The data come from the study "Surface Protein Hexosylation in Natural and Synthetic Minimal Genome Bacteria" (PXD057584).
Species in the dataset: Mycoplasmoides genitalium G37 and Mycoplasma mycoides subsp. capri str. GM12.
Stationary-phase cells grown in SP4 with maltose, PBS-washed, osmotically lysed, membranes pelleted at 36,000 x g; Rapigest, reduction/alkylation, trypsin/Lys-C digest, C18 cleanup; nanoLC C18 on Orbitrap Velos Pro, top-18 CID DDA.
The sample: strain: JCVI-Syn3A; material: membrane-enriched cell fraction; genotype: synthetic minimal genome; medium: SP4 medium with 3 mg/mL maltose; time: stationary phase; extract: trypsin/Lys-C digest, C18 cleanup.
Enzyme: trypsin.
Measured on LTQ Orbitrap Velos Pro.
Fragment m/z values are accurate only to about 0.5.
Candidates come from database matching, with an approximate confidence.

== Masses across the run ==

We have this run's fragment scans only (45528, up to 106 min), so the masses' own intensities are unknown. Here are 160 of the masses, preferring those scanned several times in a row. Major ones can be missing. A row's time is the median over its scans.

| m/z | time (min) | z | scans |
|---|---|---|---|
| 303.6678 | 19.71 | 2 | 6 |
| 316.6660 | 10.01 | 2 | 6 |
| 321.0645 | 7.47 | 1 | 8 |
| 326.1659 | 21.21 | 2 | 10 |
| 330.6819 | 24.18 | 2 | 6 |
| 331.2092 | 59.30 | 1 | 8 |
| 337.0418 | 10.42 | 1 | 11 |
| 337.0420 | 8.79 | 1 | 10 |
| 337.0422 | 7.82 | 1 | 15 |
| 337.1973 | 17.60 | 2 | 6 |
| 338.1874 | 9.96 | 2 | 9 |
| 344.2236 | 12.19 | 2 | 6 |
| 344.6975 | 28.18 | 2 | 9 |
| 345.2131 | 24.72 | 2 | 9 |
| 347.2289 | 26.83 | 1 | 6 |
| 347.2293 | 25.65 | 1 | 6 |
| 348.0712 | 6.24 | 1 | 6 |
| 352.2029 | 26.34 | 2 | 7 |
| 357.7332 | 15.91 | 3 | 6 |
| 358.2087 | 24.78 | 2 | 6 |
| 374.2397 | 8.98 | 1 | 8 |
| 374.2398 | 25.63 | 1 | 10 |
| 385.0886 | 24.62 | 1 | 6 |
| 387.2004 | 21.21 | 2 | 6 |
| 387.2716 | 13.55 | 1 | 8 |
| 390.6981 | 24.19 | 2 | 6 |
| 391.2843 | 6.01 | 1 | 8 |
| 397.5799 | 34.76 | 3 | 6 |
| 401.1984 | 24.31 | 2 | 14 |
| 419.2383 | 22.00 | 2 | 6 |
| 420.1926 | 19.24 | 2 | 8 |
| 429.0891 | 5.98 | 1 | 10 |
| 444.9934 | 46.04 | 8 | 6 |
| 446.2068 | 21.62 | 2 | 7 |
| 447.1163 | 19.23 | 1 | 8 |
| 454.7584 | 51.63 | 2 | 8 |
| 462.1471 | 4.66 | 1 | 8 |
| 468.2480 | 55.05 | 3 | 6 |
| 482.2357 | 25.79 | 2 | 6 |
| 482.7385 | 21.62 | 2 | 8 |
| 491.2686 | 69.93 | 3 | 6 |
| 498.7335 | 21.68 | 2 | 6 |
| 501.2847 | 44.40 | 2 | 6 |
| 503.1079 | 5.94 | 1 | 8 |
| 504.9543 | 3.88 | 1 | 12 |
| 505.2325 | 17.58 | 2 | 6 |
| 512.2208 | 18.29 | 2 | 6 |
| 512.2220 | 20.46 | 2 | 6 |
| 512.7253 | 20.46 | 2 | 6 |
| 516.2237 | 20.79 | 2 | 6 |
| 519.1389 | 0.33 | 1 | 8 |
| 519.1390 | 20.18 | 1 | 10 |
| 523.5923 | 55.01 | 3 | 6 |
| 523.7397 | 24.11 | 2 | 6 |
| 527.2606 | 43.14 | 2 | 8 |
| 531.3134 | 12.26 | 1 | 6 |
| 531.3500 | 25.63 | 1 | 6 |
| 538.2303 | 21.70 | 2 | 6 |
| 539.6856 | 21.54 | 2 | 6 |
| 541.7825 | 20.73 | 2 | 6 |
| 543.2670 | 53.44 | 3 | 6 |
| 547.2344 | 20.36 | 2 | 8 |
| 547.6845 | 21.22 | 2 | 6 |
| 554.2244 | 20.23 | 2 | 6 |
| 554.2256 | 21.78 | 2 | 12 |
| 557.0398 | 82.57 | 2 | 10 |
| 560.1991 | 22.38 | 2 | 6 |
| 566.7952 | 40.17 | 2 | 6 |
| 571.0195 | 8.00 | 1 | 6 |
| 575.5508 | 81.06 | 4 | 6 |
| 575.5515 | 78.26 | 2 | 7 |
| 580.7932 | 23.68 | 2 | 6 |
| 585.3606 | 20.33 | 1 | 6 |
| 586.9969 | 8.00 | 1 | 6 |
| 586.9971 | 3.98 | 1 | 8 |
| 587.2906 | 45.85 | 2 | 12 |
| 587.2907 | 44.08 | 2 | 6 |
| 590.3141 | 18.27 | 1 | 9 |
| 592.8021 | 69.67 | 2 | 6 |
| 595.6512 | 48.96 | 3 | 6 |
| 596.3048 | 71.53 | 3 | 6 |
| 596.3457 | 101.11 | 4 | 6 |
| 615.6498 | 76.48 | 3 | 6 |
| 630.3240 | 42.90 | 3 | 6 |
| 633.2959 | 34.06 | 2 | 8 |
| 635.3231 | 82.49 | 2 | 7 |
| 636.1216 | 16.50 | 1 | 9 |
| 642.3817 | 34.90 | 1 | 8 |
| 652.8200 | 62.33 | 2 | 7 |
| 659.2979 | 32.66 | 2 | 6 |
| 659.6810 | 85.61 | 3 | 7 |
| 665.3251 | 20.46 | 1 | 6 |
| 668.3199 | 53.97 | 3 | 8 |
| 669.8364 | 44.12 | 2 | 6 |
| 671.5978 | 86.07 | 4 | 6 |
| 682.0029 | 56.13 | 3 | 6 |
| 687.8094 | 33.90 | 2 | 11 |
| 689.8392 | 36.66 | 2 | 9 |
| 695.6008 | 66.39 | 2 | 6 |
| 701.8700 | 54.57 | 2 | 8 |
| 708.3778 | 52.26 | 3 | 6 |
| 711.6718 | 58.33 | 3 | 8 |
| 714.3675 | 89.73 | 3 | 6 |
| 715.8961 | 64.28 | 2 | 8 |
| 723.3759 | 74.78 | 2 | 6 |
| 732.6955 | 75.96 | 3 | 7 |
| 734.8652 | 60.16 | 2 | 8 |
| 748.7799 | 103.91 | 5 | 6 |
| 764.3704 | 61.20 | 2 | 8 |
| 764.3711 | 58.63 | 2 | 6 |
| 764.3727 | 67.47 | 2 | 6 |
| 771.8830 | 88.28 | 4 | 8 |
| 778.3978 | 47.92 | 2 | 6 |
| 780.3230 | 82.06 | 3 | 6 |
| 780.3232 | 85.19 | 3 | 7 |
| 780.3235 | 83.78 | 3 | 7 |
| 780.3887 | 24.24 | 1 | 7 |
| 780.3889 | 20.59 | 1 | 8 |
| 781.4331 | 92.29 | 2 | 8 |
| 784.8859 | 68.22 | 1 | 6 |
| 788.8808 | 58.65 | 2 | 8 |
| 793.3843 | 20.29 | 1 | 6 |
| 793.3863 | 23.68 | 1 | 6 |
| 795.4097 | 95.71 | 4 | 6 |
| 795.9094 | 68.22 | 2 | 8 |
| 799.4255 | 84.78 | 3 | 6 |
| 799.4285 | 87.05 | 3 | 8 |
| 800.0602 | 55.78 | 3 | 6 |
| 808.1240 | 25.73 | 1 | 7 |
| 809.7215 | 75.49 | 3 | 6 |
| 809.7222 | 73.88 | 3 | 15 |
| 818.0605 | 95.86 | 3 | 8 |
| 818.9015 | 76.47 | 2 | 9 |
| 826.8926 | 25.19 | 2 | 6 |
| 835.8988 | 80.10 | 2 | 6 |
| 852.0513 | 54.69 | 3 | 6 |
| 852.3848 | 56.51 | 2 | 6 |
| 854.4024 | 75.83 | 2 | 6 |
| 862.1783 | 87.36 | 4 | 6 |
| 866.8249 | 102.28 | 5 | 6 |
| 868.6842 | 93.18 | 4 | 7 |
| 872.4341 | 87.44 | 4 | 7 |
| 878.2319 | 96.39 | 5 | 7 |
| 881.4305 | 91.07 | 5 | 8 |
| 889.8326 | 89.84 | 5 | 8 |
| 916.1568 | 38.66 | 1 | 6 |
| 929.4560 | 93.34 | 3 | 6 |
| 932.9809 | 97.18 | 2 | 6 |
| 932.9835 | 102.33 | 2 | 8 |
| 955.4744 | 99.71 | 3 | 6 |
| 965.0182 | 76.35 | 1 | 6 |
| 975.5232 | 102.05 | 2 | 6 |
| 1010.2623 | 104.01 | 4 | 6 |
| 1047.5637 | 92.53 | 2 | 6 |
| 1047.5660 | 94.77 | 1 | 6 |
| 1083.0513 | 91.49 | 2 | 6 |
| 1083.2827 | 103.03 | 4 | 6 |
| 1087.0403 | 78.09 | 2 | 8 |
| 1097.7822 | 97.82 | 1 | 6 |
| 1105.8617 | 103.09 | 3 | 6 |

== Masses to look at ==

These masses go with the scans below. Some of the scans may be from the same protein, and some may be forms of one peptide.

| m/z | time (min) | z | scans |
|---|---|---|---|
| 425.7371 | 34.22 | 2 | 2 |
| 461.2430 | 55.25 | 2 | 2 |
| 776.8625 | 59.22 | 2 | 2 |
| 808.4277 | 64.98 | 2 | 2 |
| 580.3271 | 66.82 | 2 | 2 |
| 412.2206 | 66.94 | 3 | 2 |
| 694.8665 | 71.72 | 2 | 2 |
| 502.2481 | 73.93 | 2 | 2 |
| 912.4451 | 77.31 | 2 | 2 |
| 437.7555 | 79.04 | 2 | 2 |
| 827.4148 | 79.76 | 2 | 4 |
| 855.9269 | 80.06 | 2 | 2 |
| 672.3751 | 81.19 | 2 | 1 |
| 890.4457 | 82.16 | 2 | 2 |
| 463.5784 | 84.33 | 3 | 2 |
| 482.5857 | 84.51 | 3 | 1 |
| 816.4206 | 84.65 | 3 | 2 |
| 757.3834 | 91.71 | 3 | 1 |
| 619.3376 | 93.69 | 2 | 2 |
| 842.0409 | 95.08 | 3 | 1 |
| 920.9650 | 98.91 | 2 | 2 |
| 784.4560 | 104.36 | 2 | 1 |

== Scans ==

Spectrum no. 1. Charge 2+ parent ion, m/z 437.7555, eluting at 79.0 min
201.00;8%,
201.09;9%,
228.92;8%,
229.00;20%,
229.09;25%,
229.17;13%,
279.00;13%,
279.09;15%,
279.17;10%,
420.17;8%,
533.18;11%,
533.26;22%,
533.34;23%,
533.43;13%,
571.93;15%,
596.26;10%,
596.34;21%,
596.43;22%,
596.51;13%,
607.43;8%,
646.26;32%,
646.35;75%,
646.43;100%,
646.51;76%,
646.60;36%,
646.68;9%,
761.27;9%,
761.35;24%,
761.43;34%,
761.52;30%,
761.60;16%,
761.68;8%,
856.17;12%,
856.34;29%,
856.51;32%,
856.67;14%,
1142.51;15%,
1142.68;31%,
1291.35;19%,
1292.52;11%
Top candidate: IDLSLWK
Conf.: 95%
From: CTP synthase (pyrG, Q6MUA3, Mycoplasma mycoides)
Annotation: y4 at 533.34, y5 at 646.43, y6 at 761.43, b2 at 229.09, a2 at 201.09

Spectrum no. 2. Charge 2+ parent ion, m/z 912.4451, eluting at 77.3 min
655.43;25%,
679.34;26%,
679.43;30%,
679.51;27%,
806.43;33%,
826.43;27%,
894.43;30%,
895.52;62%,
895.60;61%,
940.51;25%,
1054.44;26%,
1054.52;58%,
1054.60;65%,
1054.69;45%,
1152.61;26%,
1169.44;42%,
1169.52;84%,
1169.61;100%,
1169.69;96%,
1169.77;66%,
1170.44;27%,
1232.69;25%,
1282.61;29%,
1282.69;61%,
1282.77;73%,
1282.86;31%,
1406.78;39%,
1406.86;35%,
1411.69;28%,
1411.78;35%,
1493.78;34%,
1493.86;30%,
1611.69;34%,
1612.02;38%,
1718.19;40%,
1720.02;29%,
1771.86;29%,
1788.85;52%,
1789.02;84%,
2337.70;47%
Top candidate: LVAEEIDNNFNFSSPK
Conf.: 99%
From: DNA polymerase I (polA, A0AAE2JTK8, Mycoplasma mycoides)
Annotation: y6 at 679.43, y7 at 826.43, y8 at 940.51, y9 at 1054.60, y10 at 1169.61, y11 at 1282.77, y12 at 1411.78, y14 at 1612.02, y14^2+ at 806.43, b6 at 655.43, b12 at 1406.78, b13 at 1493.78, y10-NH3 at 1152.61

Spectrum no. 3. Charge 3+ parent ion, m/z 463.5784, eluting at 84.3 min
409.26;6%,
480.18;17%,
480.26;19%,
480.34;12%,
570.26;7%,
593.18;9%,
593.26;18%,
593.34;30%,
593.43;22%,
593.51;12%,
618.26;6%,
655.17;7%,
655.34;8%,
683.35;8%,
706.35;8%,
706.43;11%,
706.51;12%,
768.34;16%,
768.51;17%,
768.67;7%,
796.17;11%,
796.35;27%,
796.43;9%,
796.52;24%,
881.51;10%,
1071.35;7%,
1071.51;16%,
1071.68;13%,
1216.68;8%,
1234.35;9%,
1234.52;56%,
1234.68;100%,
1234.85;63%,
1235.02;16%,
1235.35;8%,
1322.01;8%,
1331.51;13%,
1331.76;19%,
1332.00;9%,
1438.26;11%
Top candidate: GPYDHILIAFDK
Conf.: 99%
From: DNA polymerase I (polA, A0AAE2JTK8, Mycoplasma mycoides)
Annotation: y3 at 409.26, y4 at 480.26, y5 at 593.34, y6 at 706.51, y9 at 1071.51, y10 at 1234.68, y10^2+ at 618.26, y11 at 1331.76, b5 at 570.26, b6 at 683.35, b7 at 796.35, y10-H2O at 1216.68

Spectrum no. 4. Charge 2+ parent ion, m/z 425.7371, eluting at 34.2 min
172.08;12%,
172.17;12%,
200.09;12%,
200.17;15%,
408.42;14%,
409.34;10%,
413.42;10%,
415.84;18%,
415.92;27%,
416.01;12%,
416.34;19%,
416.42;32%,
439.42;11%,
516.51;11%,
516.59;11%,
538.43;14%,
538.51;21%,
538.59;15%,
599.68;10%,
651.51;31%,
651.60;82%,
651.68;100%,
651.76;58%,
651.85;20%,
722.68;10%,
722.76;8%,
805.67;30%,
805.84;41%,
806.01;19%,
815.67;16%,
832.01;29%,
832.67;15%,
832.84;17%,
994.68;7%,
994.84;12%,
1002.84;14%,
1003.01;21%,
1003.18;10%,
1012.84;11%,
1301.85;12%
Top candidate: AKIDFEK
Conf.: 35%
Alternatives: none of these, 65%
Annotation: y4 at 538.51, y5 at 651.68, b2 at 200.17, p-H2O^2+ at 416.42

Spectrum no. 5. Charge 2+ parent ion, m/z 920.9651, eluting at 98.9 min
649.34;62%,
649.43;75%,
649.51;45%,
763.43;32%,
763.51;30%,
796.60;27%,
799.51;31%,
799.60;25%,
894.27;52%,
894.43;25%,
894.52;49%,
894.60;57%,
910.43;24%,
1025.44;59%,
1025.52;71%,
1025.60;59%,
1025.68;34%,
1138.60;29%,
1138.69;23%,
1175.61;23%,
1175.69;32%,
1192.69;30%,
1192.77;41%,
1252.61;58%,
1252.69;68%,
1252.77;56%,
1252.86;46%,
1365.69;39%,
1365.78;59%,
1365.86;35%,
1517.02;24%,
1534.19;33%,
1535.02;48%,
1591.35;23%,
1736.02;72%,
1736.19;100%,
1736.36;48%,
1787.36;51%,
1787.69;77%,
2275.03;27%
Top candidate: FTNILNLDFNPYQNK
Conf.: 99%
From: DNA polymerase I (polA, A0AAE2JTK8, Mycoplasma mycoides)
Annotation: y5 at 649.43, y6 at 763.43, y7 at 910.43, y8 at 1025.52, y9 at 1138.60, y10 at 1252.69, y11 at 1365.78, b10 at 1192.77, b7-NH3 at 799.60, b10-NH3 at 1175.61

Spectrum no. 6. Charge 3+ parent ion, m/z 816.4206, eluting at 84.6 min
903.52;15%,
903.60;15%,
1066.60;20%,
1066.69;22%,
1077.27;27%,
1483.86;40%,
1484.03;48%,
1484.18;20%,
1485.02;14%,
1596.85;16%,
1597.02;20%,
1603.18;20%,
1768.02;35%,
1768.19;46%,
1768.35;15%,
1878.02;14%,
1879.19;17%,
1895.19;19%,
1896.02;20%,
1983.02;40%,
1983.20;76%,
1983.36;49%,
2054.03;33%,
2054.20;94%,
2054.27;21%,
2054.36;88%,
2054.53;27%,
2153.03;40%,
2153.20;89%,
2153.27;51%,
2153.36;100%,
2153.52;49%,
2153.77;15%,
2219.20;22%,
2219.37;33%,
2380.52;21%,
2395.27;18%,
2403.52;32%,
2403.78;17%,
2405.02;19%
Top candidate: FFVASQFHPEFTSRPNKPTPL
Conf.: 35%
Alternatives: none of these, 65%
From: CTP synthase (pyrG, Q6MUA3, Mycoplasma mycoides), if the peptide is right
Annotation: y13 at 1484.03, y15 at 1768.19, y17 at 1983.20, y18 at 2054.20, y19 at 2153.36, y19^2+ at 1077.27, b19 at 2219.37

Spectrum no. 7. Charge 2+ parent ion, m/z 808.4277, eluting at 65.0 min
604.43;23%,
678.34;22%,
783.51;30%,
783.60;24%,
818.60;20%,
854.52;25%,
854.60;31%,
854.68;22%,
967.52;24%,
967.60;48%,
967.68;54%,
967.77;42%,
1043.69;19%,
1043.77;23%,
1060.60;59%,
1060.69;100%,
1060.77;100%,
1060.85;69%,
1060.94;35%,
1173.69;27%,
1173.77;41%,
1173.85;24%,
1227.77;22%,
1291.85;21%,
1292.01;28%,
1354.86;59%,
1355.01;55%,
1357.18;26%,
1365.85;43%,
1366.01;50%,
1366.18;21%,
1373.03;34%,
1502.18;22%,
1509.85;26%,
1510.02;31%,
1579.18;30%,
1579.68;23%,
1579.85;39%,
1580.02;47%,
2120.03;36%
Top candidate: SYGQNVLAHSIEVAK
Conf.: 50%
Alternatives: none of these, 50%
From: Ribonuclease Y (rny, Q6MTI6, Mycoplasma mycoides), if the peptide is right
Annotation: y7 at 783.51, y8 at 854.60, y9 at 967.68, y13 at 1366.01, y12-NH3 at 1291.85

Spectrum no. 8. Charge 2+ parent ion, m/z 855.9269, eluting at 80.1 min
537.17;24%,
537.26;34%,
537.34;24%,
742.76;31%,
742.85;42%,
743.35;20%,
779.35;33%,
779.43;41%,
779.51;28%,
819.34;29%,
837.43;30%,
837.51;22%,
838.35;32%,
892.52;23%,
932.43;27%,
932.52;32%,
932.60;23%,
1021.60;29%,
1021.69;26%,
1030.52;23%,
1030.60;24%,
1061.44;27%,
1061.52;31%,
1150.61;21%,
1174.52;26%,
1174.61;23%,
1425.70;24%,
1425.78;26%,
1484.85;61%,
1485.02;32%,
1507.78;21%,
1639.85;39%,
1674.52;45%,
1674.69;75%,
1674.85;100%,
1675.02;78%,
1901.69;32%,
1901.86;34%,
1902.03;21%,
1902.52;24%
Top candidate: (cam)-IDSSTEEIEISFVGK
Conf.: 65%
Alternatives: none of these, 35%
From: CTP synthase (pyrG, Q6MUA3, Mycoplasma mycoides), if the peptide is right
Annotation: y5 at 537.26, y7 at 779.43, y8 at 892.52, y9 at 1021.60, y10 at 1150.61, y13 at 1425.78, b7 at 819.34, b8 at 932.52, b9 at 1061.52, b10 at 1174.52, b13 at 1507.78

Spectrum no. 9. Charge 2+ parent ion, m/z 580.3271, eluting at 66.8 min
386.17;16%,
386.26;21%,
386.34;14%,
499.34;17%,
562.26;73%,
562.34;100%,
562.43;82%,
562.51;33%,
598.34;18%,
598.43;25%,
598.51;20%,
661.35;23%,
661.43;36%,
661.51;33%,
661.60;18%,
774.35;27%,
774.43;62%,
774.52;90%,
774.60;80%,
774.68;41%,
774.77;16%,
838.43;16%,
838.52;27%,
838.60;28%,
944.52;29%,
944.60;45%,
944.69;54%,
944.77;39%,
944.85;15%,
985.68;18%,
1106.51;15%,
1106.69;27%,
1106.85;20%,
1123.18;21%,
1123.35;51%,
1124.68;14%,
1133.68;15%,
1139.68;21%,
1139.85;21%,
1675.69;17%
Top candidate: SQGILVPGGFGK
Conf.: 85%
Alternatives: none of these, 15%
From: CTP synthase (pyrG, Q6MUA3, Mycoplasma mycoides)
Annotation: y6 at 562.34, y7 at 661.43, y8 at 774.52, y10 at 944.69, b4 at 386.26, b5 at 499.34, b6 at 598.43, a11 at 985.68

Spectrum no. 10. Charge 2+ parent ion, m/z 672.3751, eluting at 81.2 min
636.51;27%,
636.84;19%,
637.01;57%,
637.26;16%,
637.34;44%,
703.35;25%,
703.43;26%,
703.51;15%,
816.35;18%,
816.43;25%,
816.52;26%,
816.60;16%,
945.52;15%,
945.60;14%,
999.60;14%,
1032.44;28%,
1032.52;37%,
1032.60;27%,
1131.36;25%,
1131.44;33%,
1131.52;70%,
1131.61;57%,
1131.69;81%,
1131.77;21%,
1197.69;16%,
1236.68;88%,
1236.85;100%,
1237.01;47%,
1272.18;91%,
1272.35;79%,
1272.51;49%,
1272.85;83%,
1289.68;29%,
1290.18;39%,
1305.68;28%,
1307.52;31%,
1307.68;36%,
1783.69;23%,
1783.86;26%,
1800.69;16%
Top candidate: IVVSELENALEK
Conf.: 90%
From: DNA polymerase I (polA, A0AAE2JTK8, Mycoplasma mycoides)
Annotation: y6 at 703.43, y7 at 816.52, y8 at 945.52, y9 at 1032.52, y10 at 1131.69, b11 at 1197.69

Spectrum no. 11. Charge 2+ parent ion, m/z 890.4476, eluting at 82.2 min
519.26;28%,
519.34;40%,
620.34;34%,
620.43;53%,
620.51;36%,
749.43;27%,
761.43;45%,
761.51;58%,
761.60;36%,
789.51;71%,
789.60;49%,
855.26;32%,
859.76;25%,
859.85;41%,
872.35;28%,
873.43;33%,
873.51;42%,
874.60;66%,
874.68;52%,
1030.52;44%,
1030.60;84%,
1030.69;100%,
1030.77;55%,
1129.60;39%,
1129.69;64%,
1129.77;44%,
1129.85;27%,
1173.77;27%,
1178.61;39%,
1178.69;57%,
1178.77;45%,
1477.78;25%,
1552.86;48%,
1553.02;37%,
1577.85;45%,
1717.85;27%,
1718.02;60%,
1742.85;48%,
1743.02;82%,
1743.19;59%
Top candidate: LIFNLSDDQITSEQR selected as M+1
Conf.: 35%
Alternatives: LIFN(deam)LSDDQITSEQR, 20%; none of these, 45%
The 1 Da shift has two readings: isotope or deamidation.
From: DNA polymerase I (polA, A0AAE2JTK8, Mycoplasma mycoides), if the peptide is right
Annotation for the leading candidate: y4 at 519.34, y5 at 620.43, y10 at 1178.69, y13 at 1552.86

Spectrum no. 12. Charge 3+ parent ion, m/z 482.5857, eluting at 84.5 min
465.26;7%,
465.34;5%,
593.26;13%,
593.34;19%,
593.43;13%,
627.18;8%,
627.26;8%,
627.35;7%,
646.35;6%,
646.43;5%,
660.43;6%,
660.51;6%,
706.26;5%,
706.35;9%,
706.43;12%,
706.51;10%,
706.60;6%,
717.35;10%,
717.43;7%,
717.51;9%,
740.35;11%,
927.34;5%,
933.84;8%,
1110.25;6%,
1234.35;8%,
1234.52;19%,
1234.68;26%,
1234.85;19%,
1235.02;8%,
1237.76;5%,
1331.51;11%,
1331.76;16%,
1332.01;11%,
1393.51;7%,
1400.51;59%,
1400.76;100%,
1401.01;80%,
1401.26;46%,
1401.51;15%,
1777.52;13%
Top candidate: GPYDH(cam)ILIAFDK
Conf.: 20%
Alternatives: (cam)-GPYDHILIAFDK, 10%; GPYD(cam)HILIAFDK, 5%; none of these, 65%
Same sequence; the site is what is uncertain.
From: DNA polymerase I (polA, A0AAE2JTK8, Mycoplasma mycoides), if the peptide is right
Annotation for the leading candidate: y5 at 593.34, y6 at 706.43, y10^2+ at 646.35, b5 at 627.26, b6 at 740.35

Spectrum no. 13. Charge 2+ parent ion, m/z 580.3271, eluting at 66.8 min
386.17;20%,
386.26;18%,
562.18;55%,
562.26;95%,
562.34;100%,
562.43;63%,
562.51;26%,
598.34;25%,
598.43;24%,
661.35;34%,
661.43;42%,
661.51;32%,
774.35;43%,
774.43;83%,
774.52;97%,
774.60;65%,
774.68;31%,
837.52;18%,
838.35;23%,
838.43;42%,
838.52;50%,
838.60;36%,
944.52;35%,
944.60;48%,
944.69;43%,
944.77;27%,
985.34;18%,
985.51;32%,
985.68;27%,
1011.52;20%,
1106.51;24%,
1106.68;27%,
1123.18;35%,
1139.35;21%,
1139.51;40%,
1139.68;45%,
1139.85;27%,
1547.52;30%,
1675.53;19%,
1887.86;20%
The same precursor as scan 9 and at about the same time. The peaks in common include scan 9's b4, b6, y6, y7, y8 and y10.
Top candidate: SQGILVPGGFGK
Conf.: 85%
Alternatives: none of these, 15%
From: CTP synthase (pyrG, Q6MUA3, Mycoplasma mycoides)
Annotation: y6 at 562.34, y7 at 661.43, y8 at 774.52, y10 at 944.60, b4 at 386.17, b6 at 598.34, a11 at 985.68

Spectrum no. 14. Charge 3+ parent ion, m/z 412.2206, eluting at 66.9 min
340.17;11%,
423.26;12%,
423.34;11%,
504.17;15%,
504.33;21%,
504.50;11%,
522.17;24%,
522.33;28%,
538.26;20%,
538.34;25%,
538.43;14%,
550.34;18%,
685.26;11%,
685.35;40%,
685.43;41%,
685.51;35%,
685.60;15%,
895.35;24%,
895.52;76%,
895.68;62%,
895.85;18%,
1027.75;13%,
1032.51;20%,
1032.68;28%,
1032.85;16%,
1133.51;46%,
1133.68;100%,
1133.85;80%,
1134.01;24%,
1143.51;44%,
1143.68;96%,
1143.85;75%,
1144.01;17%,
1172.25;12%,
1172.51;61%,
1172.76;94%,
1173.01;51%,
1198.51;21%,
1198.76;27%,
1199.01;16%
Top candidate: TTHPIFDYIK
Conf.: 99%
From: CTP synthase (pyrG, Q6MUA3, Mycoplasma mycoides)
Annotation: y3 at 423.26, y4 at 538.34, y5 at 685.43, y7 at 895.52, y8 at 1032.68, y9 at 1133.68, b3 at 340.17, b5 at 550.34

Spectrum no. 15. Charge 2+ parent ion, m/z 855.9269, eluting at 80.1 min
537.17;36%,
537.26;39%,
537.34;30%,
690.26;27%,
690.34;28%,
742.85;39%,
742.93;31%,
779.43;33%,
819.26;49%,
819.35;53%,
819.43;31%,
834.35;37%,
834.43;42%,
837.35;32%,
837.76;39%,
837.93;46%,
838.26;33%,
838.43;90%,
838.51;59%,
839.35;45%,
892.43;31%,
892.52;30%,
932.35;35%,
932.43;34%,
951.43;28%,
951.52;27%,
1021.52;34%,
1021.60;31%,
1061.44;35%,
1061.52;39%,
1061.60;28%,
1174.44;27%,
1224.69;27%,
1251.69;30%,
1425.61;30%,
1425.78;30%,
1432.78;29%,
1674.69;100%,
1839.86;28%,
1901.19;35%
Top candidate: (cam)-IDSSTEEIEISFVGK
Conf.: 70%
Alternatives: none of these, 30%
From: CTP synthase (pyrG, Q6MUA3, Mycoplasma mycoides), if the peptide is right
Annotation: y5 at 537.26, y7 at 779.43, y8 at 892.43, y9 at 1021.52, y11 at 1251.69, y13 at 1425.78, b6 at 690.34, b7 at 819.35, b8 at 932.35, b9 at 1061.52, b10 at 1174.44

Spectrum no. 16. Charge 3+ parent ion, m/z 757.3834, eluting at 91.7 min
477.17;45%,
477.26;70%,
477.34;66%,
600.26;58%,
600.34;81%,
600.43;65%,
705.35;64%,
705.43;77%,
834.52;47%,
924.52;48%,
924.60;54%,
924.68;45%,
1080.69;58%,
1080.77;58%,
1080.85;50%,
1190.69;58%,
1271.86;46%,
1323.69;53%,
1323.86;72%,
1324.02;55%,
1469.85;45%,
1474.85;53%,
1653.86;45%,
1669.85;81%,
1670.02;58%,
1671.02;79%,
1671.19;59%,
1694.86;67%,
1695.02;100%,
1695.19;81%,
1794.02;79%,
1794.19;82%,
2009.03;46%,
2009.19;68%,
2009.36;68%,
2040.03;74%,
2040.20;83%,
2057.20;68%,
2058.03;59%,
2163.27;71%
Top candidate: VIC(cam)LNPVQGVNELEEVDTNK
Conf.: 99%
From: DNA polymerase I (polA, A0AAE2JTK8, Mycoplasma mycoides)
Annotation: y4 at 477.26, y6 at 705.43, y7 at 834.52, y10 at 1190.69, y13 at 1474.85, b5 at 600.34, b8 at 924.60, b10 at 1080.69, b12 at 1323.86, b15 at 1695.02, b16 at 1794.19

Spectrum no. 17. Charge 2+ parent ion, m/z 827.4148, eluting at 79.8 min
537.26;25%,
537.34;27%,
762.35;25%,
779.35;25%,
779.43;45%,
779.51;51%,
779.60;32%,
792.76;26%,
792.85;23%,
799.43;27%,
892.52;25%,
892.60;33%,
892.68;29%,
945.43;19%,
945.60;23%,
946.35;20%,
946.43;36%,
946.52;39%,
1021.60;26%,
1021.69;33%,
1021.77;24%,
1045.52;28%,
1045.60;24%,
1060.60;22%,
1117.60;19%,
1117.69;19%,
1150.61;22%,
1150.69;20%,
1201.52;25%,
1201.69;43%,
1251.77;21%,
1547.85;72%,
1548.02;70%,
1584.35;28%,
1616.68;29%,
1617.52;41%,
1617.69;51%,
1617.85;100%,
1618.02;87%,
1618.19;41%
Top candidate: IDSSTEEIEISFVGK
Conf.: 90%
From: CTP synthase (pyrG, Q6MUA3, Mycoplasma mycoides)
Annotation: y5 at 537.34, y7 at 779.51, y8 at 892.60, y9 at 1021.69, y10 at 1150.61, y11 at 1251.77, b7 at 762.35, b10 at 1117.69

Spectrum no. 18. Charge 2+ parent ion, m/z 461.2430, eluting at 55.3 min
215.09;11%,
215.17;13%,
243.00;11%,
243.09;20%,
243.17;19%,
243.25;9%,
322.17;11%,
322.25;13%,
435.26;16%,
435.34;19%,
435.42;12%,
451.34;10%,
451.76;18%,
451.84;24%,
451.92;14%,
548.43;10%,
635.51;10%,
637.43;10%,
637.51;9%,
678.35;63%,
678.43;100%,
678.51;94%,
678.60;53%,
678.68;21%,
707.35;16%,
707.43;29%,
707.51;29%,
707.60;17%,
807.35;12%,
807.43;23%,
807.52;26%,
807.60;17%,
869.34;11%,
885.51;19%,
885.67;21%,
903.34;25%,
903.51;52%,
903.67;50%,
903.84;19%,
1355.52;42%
Top candidate: DGNSLIFR
Conf.: 80%
Alternatives: none of these, 20%
From: DNA polymerase I (polA, A0AAE2JTK8, Mycoplasma mycoides), if the peptide is right
Annotation: y2 at 322.25, y3 at 435.34, y4 at 548.43, y5 at 635.51

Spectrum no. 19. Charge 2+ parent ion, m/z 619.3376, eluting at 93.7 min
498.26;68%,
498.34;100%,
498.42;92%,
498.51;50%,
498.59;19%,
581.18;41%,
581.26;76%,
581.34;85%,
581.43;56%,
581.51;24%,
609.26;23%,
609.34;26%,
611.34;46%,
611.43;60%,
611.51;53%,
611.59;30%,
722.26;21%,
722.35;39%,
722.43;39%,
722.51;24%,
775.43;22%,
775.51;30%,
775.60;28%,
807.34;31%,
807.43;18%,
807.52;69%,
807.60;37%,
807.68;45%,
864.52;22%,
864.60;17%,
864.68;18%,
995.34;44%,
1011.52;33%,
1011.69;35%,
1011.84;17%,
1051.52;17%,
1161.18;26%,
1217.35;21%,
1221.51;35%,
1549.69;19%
Top candidate: DAYLSVLESLK
Conf.: 40%
Alternatives: none of these, 60%
From: CTP synthase (pyrG, Q6MUA3, Mycoplasma mycoides), if the peptide is right
Annotation: y7 at 775.51, y9 at 1051.52

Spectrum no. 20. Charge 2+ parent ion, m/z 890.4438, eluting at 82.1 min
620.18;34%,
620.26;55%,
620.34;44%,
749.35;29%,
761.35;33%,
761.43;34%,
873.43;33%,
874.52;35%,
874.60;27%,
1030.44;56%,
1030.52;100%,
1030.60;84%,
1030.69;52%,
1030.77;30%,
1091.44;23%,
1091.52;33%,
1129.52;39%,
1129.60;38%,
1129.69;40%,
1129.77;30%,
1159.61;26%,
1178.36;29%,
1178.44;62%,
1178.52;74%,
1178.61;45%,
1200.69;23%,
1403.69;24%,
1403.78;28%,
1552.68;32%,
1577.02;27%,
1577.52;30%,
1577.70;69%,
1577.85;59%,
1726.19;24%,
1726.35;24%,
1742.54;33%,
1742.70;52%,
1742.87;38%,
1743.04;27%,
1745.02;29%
Top candidate: LIFN(deam)LSDDQITSEQR
Conf.: 35%
Alternatives: LIFNLSDDQITSEQR selected as M+1, 20%; none of these, 45%
The 1 Da shift has two readings: isotope or deamidation.
From: DNA polymerase I (polA, A0AAE2JTK8, Mycoplasma mycoides), if the peptide is right
Annotation for the leading candidate: y5 at 620.26, y9 at 1091.52, y10 at 1178.52, b9-NH3 at 1030.44

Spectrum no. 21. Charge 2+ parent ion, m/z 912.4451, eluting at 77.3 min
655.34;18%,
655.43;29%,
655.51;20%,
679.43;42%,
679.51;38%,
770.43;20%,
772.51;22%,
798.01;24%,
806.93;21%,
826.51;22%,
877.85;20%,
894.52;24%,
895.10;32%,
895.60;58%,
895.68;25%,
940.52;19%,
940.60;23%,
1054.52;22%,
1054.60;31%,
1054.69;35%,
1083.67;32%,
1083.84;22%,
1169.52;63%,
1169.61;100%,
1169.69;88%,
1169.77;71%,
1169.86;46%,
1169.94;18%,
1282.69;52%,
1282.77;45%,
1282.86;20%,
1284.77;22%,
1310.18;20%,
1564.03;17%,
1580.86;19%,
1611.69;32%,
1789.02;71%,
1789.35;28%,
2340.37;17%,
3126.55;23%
Same precursor as scan 2 and at about the same time. Shared peaks include that scan's b6, y6, y7, y8, y9, y10, y11 and y14.
Top candidate: LVAEEIDNNFNFSSPK
Conf.: 99%
From: DNA polymerase I (polA, A0AAE2JTK8, Mycoplasma mycoides)
Annotation: y6 at 679.43, y7 at 826.51, y8 at 940.60, y9 at 1054.69, y10 at 1169.61, y11 at 1282.69, y14 at 1611.69, b6 at 655.43, b7 at 770.43, b14 at 1580.86

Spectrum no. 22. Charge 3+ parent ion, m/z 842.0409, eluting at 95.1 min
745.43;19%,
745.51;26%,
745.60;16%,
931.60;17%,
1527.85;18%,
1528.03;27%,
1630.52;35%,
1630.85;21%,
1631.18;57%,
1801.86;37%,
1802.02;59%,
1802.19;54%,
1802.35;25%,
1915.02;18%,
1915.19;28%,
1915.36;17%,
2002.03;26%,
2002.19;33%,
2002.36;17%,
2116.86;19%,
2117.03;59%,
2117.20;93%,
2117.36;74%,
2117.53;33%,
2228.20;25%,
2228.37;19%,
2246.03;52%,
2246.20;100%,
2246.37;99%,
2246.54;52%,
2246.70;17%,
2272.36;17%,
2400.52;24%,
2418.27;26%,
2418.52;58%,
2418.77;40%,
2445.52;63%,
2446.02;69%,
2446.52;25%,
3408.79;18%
Top candidate: DYEDSINYLYVESLEEDYHK
Conf.: 60%
Alternatives: none of these, 40%
From: DNA polymerase I (polA, A0AAE2JTK8, Mycoplasma mycoides), if the peptide is right
Annotation: y14 at 1802.02, y15 at 1915.19, y16 at 2002.19, y17 at 2117.20, y18 at 2246.20, y18-H2O at 2228.20

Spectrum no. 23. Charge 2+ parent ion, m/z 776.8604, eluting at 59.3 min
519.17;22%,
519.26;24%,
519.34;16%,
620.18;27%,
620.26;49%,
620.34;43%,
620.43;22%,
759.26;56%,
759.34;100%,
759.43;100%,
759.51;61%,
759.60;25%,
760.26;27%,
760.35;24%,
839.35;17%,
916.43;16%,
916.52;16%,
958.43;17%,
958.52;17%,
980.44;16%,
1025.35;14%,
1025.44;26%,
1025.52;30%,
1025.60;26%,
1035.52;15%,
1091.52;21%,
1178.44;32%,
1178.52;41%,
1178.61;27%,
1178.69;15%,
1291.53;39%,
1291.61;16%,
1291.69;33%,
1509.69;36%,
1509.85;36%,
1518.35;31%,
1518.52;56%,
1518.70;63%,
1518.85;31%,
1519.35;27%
Top candidate: FNLSDDQITSEQR
Conf.: 75%
Alternatives: none of these, 25%
From: DNA polymerase I (polA, A0AAE2JTK8, Mycoplasma mycoides), if the peptide is right
Annotation: y4 at 519.26, y5 at 620.26, y9 at 1091.52, y10 at 1178.52, y11 at 1291.53, y8-H2O at 958.52, b8-NH3 at 916.43

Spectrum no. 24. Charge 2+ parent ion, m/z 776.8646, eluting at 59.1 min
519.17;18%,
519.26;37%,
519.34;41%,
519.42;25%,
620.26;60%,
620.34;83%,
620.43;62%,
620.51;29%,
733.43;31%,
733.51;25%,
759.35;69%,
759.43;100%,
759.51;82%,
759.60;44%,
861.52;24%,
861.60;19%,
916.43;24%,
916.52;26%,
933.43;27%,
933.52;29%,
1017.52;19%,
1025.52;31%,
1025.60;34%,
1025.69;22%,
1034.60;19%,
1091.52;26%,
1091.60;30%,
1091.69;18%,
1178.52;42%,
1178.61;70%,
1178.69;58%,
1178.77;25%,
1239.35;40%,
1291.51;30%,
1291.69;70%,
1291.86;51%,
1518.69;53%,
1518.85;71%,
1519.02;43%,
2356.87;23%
Top candidate: FNLSDDQITSEQR
Conf.: 99%
From: DNA polymerase I (polA, A0AAE2JTK8, Mycoplasma mycoides)
Annotation: y4 at 519.34, y5 at 620.34, y6 at 733.43, y7 at 861.52, y9 at 1091.60, y10 at 1178.61, y11 at 1291.69, b8 at 933.52, b9 at 1034.60, b8-NH3 at 916.52, b9-NH3 at 1017.52

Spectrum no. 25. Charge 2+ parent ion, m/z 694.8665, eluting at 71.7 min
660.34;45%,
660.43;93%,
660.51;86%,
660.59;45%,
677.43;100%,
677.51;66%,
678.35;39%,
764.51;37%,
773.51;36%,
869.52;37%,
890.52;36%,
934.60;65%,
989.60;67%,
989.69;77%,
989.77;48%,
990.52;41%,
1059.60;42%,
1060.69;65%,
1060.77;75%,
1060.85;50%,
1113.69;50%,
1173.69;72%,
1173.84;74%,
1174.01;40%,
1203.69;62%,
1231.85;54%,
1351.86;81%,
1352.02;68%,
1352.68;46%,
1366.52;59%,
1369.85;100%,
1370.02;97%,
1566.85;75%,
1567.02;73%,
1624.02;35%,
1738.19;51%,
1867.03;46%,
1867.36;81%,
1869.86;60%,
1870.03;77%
Top candidate: SGAIASELGLDVEK
Conf.: 85%
Alternatives: none of these, 15%
From: Ribonuclease Y (rny, Q6MTI6, Mycoplasma mycoides)
Annotation: y6 at 660.43, y7 at 773.51, y9 at 989.69, y10 at 1060.77, y11 at 1173.84, b12 at 1113.69

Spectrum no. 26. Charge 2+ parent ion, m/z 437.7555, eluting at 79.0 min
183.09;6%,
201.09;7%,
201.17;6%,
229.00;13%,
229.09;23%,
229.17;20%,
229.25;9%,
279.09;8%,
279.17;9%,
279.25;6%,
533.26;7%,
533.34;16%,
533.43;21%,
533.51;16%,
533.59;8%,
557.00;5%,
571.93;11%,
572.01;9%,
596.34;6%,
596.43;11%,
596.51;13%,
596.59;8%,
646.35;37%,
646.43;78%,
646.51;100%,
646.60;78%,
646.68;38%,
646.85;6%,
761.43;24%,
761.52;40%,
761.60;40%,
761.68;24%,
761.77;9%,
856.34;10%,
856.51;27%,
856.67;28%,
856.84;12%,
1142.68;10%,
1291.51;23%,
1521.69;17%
Same precursor as scan 1 and at about the same time. The peaks in common include that scan's b2, y4, y5 and y6.
Top candidate: IDLSLWK
Conf.: 60%
Alternatives: none of these, 40%
From: CTP synthase (pyrG, Q6MUA3, Mycoplasma mycoides), if the peptide is right
Annotation: y4 at 533.43, y5 at 646.51, y6 at 761.60, b2 at 229.09, a2 at 201.09

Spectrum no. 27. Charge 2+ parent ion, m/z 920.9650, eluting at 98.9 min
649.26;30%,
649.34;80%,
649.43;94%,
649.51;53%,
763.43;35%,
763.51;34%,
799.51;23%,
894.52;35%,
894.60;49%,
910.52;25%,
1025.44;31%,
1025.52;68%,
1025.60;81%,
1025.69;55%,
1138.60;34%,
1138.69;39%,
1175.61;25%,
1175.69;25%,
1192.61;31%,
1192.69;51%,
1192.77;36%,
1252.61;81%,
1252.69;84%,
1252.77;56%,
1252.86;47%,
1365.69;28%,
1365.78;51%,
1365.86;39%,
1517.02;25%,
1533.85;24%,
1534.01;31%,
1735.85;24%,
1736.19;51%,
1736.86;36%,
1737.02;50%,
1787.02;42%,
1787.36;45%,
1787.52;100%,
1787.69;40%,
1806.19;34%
The same precursor as scan 5 and at about the same time. Shared peaks include scan 5's b10, y5, y6, y7, y8, y9, y10 and y11.
Top candidate: FTNILNLDFNPYQNK
Conf.: 99%
From: DNA polymerase I (polA, A0AAE2JTK8, Mycoplasma mycoides)
Annotation: y5 at 649.43, y6 at 763.43, y7 at 910.52, y8 at 1025.60, y9 at 1138.69, y10 at 1252.69, y11 at 1365.78, b10 at 1192.69, b7-NH3 at 799.51, b10-NH3 at 1175.61

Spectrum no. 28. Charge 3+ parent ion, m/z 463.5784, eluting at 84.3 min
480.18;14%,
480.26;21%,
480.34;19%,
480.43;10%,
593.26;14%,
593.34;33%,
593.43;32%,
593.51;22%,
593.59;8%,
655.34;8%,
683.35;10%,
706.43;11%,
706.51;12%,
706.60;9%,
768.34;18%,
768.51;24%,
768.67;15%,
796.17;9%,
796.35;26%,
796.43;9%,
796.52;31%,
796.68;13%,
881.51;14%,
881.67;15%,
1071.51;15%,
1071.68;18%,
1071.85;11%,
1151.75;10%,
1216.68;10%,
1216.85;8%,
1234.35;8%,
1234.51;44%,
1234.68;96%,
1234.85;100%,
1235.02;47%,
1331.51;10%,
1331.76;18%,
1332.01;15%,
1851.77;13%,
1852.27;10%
Same precursor as scan 3 and at about the same time. Recurring here: scan 3's b6, b7, y4, y5, y6, y9, y10 and y11.
Top candidate: GPYDHILIAFDK
Conf.: 99%
From: DNA polymerase I (polA, A0AAE2JTK8, Mycoplasma mycoides)
Annotation: y4 at 480.26, y5 at 593.34, y6 at 706.51, y9 at 1071.68, y10 at 1234.85, y11 at 1331.76, b6 at 683.35, b7 at 796.52, y10-H2O at 1216.68

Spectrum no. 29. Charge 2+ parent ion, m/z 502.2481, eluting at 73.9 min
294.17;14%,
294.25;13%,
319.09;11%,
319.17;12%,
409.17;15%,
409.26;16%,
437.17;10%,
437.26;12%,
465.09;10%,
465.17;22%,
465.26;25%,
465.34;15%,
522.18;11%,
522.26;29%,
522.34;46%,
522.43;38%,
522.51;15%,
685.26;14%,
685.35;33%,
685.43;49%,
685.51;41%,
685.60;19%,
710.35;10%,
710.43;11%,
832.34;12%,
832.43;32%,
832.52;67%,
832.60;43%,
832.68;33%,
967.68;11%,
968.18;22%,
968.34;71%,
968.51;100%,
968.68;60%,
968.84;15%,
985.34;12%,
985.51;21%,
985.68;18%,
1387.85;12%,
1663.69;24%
Top candidate: GNFYLDFK
Conf.: 90%
From: DNA polymerase I (polA, A0AAE2JTK8, Mycoplasma mycoides)
Annotation: y2 at 294.17, y3 at 409.26, y4 at 522.34, y5 at 685.43, y6 at 832.52, b3 at 319.17, b6 at 710.43, b4-NH3 at 465.26

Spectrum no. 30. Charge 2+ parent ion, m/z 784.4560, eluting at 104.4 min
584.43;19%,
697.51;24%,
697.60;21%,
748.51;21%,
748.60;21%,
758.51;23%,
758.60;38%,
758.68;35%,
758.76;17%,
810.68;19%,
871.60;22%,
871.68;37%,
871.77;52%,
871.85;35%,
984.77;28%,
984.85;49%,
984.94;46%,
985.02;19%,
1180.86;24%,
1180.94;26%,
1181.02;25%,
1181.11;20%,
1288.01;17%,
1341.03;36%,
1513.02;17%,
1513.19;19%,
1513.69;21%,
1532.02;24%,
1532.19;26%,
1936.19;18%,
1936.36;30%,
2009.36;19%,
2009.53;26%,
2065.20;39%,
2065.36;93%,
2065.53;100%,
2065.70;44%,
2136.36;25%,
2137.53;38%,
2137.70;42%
Top candidate: NLQDIIIEQLQLK
Conf.: 65%
Alternatives: none of these, 35%
From: CTP synthase (pyrG, Q6MUA3, Mycoplasma mycoides), if the peptide is right
Annotation: y6 at 758.60, y7 at 871.77, y8 at 984.85, y11 at 1341.03, b5 at 584.43, b6 at 697.51, b7 at 810.68, b10 at 1180.94

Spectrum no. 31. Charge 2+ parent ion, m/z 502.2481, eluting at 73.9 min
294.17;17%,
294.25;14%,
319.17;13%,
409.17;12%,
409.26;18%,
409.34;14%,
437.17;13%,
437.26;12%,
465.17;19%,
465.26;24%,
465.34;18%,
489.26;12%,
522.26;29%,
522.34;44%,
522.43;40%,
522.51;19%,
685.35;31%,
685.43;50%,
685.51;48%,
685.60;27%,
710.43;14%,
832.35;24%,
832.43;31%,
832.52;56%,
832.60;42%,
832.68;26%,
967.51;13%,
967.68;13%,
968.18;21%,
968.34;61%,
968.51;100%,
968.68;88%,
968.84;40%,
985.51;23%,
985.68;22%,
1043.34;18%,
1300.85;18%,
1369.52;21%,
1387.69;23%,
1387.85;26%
The same precursor as scan 29 and at about the same time. Recurring here: scan 29's b3, b6, y2, y3, y4, y5 and y6.
Top candidate: GNFYLDFK
Conf.: 90%
From: DNA polymerase I (polA, A0AAE2JTK8, Mycoplasma mycoides)
Annotation: y2 at 294.17, y3 at 409.26, y4 at 522.34, y5 at 685.43, y6 at 832.52, b3 at 319.17, b6 at 710.43, b4-NH3 at 465.26

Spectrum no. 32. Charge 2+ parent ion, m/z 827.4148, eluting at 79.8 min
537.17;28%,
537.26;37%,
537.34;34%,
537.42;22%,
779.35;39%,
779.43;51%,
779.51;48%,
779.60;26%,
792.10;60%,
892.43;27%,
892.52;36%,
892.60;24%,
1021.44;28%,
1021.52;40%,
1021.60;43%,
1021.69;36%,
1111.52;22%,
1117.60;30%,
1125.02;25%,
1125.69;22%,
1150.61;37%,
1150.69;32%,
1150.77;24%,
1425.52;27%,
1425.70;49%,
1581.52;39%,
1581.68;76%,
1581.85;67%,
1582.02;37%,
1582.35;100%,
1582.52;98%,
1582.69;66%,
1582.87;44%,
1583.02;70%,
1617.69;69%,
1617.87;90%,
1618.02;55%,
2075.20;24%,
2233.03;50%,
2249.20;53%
The same precursor as scan 17 and at about the same time. Recurring here: that scan's b10, y5, y7, y8, y9 and y10.
Top candidate: IDSSTEEIEISFVGK
Conf.: 90%
From: CTP synthase (pyrG, Q6MUA3, Mycoplasma mycoides)
Annotation: y5 at 537.26, y7 at 779.43, y8 at 892.52, y9 at 1021.60, y10 at 1150.61, y13 at 1425.70, b10 at 1117.60

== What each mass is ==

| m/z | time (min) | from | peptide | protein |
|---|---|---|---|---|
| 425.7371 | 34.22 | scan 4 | AKIDFEK (only a guess) | - |
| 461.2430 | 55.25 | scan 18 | DGNSLIFR (uncertain) | polA, if the peptide is right |
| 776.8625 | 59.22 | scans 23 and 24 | FNLSDDQITSEQR | polA |
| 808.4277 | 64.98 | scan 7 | SYGQNVLAHSIEVAK (uncertain) | rny, if the peptide is right |
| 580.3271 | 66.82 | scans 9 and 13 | SQGILVPGGFGK | pyrG |
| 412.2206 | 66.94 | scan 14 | TTHPIFDYIK | pyrG |
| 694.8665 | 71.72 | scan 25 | SGAIASELGLDVEK | rny |
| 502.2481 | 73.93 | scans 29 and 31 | GNFYLDFK | polA |
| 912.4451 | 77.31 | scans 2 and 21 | LVAEEIDNNFNFSSPK | polA |
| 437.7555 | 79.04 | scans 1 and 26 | IDLSLWK | pyrG |
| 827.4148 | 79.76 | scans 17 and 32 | IDSSTEEIEISFVGK | pyrG |
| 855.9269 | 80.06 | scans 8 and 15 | (cam)-IDSSTEEIEISFVGK (uncertain) | pyrG, if the peptide is right |
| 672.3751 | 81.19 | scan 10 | IVVSELENALEK | polA |
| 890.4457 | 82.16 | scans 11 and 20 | LIFNLSDDQITSEQR selected as M+1 (only a guess) | polA, if the peptide is right |
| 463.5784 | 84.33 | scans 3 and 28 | GPYDHILIAFDK | polA |
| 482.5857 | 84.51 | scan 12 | GPYDH(cam)ILIAFDK (only a guess) | polA, if the peptide is right |
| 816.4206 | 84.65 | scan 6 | FFVASQFHPEFTSRPNKPTPL (only a guess) | pyrG, if the peptide is right |
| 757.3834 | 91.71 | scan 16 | VIC(cam)LNPVQGVNELEEVDTNK | polA |
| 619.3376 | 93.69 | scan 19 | DAYLSVLESLK (only a guess) | pyrG, if the peptide is right |
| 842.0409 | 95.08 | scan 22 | DYEDSINYLYVESLEEDYHK (uncertain) | polA, if the peptide is right |
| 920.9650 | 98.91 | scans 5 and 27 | FTNILNLDFNPYQNK | polA |
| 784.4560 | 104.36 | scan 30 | NLQDIIIEQLQLK (uncertain) | pyrG, if the peptide is right |

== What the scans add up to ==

- Scans 1, 9, 13, 14, 17 and 32: 4 peptides of CTP synthase (pyrG, Q6MUA3, Mycoplasma mycoides). These scans cover residues 272-278, 284-298, 346-357 and 410-419 of its 532 residues. Scans 6, 8, 15, 19, 26 and 30 may belong here too.
- Scans 2, 3, 5, 10, 16, 21, 24, 27, 28, 29 and 31: 7 peptides of DNA polymerase I (polA, A0AAE2JTK8, Mycoplasma mycoides). These scans cover residues 56-67, 154-173, 291-305, 352-359, 547-562, 714-726 and 871-882 of its 911 residues. Scans 11, 12, 18, 20, 22 and 23 may belong here too.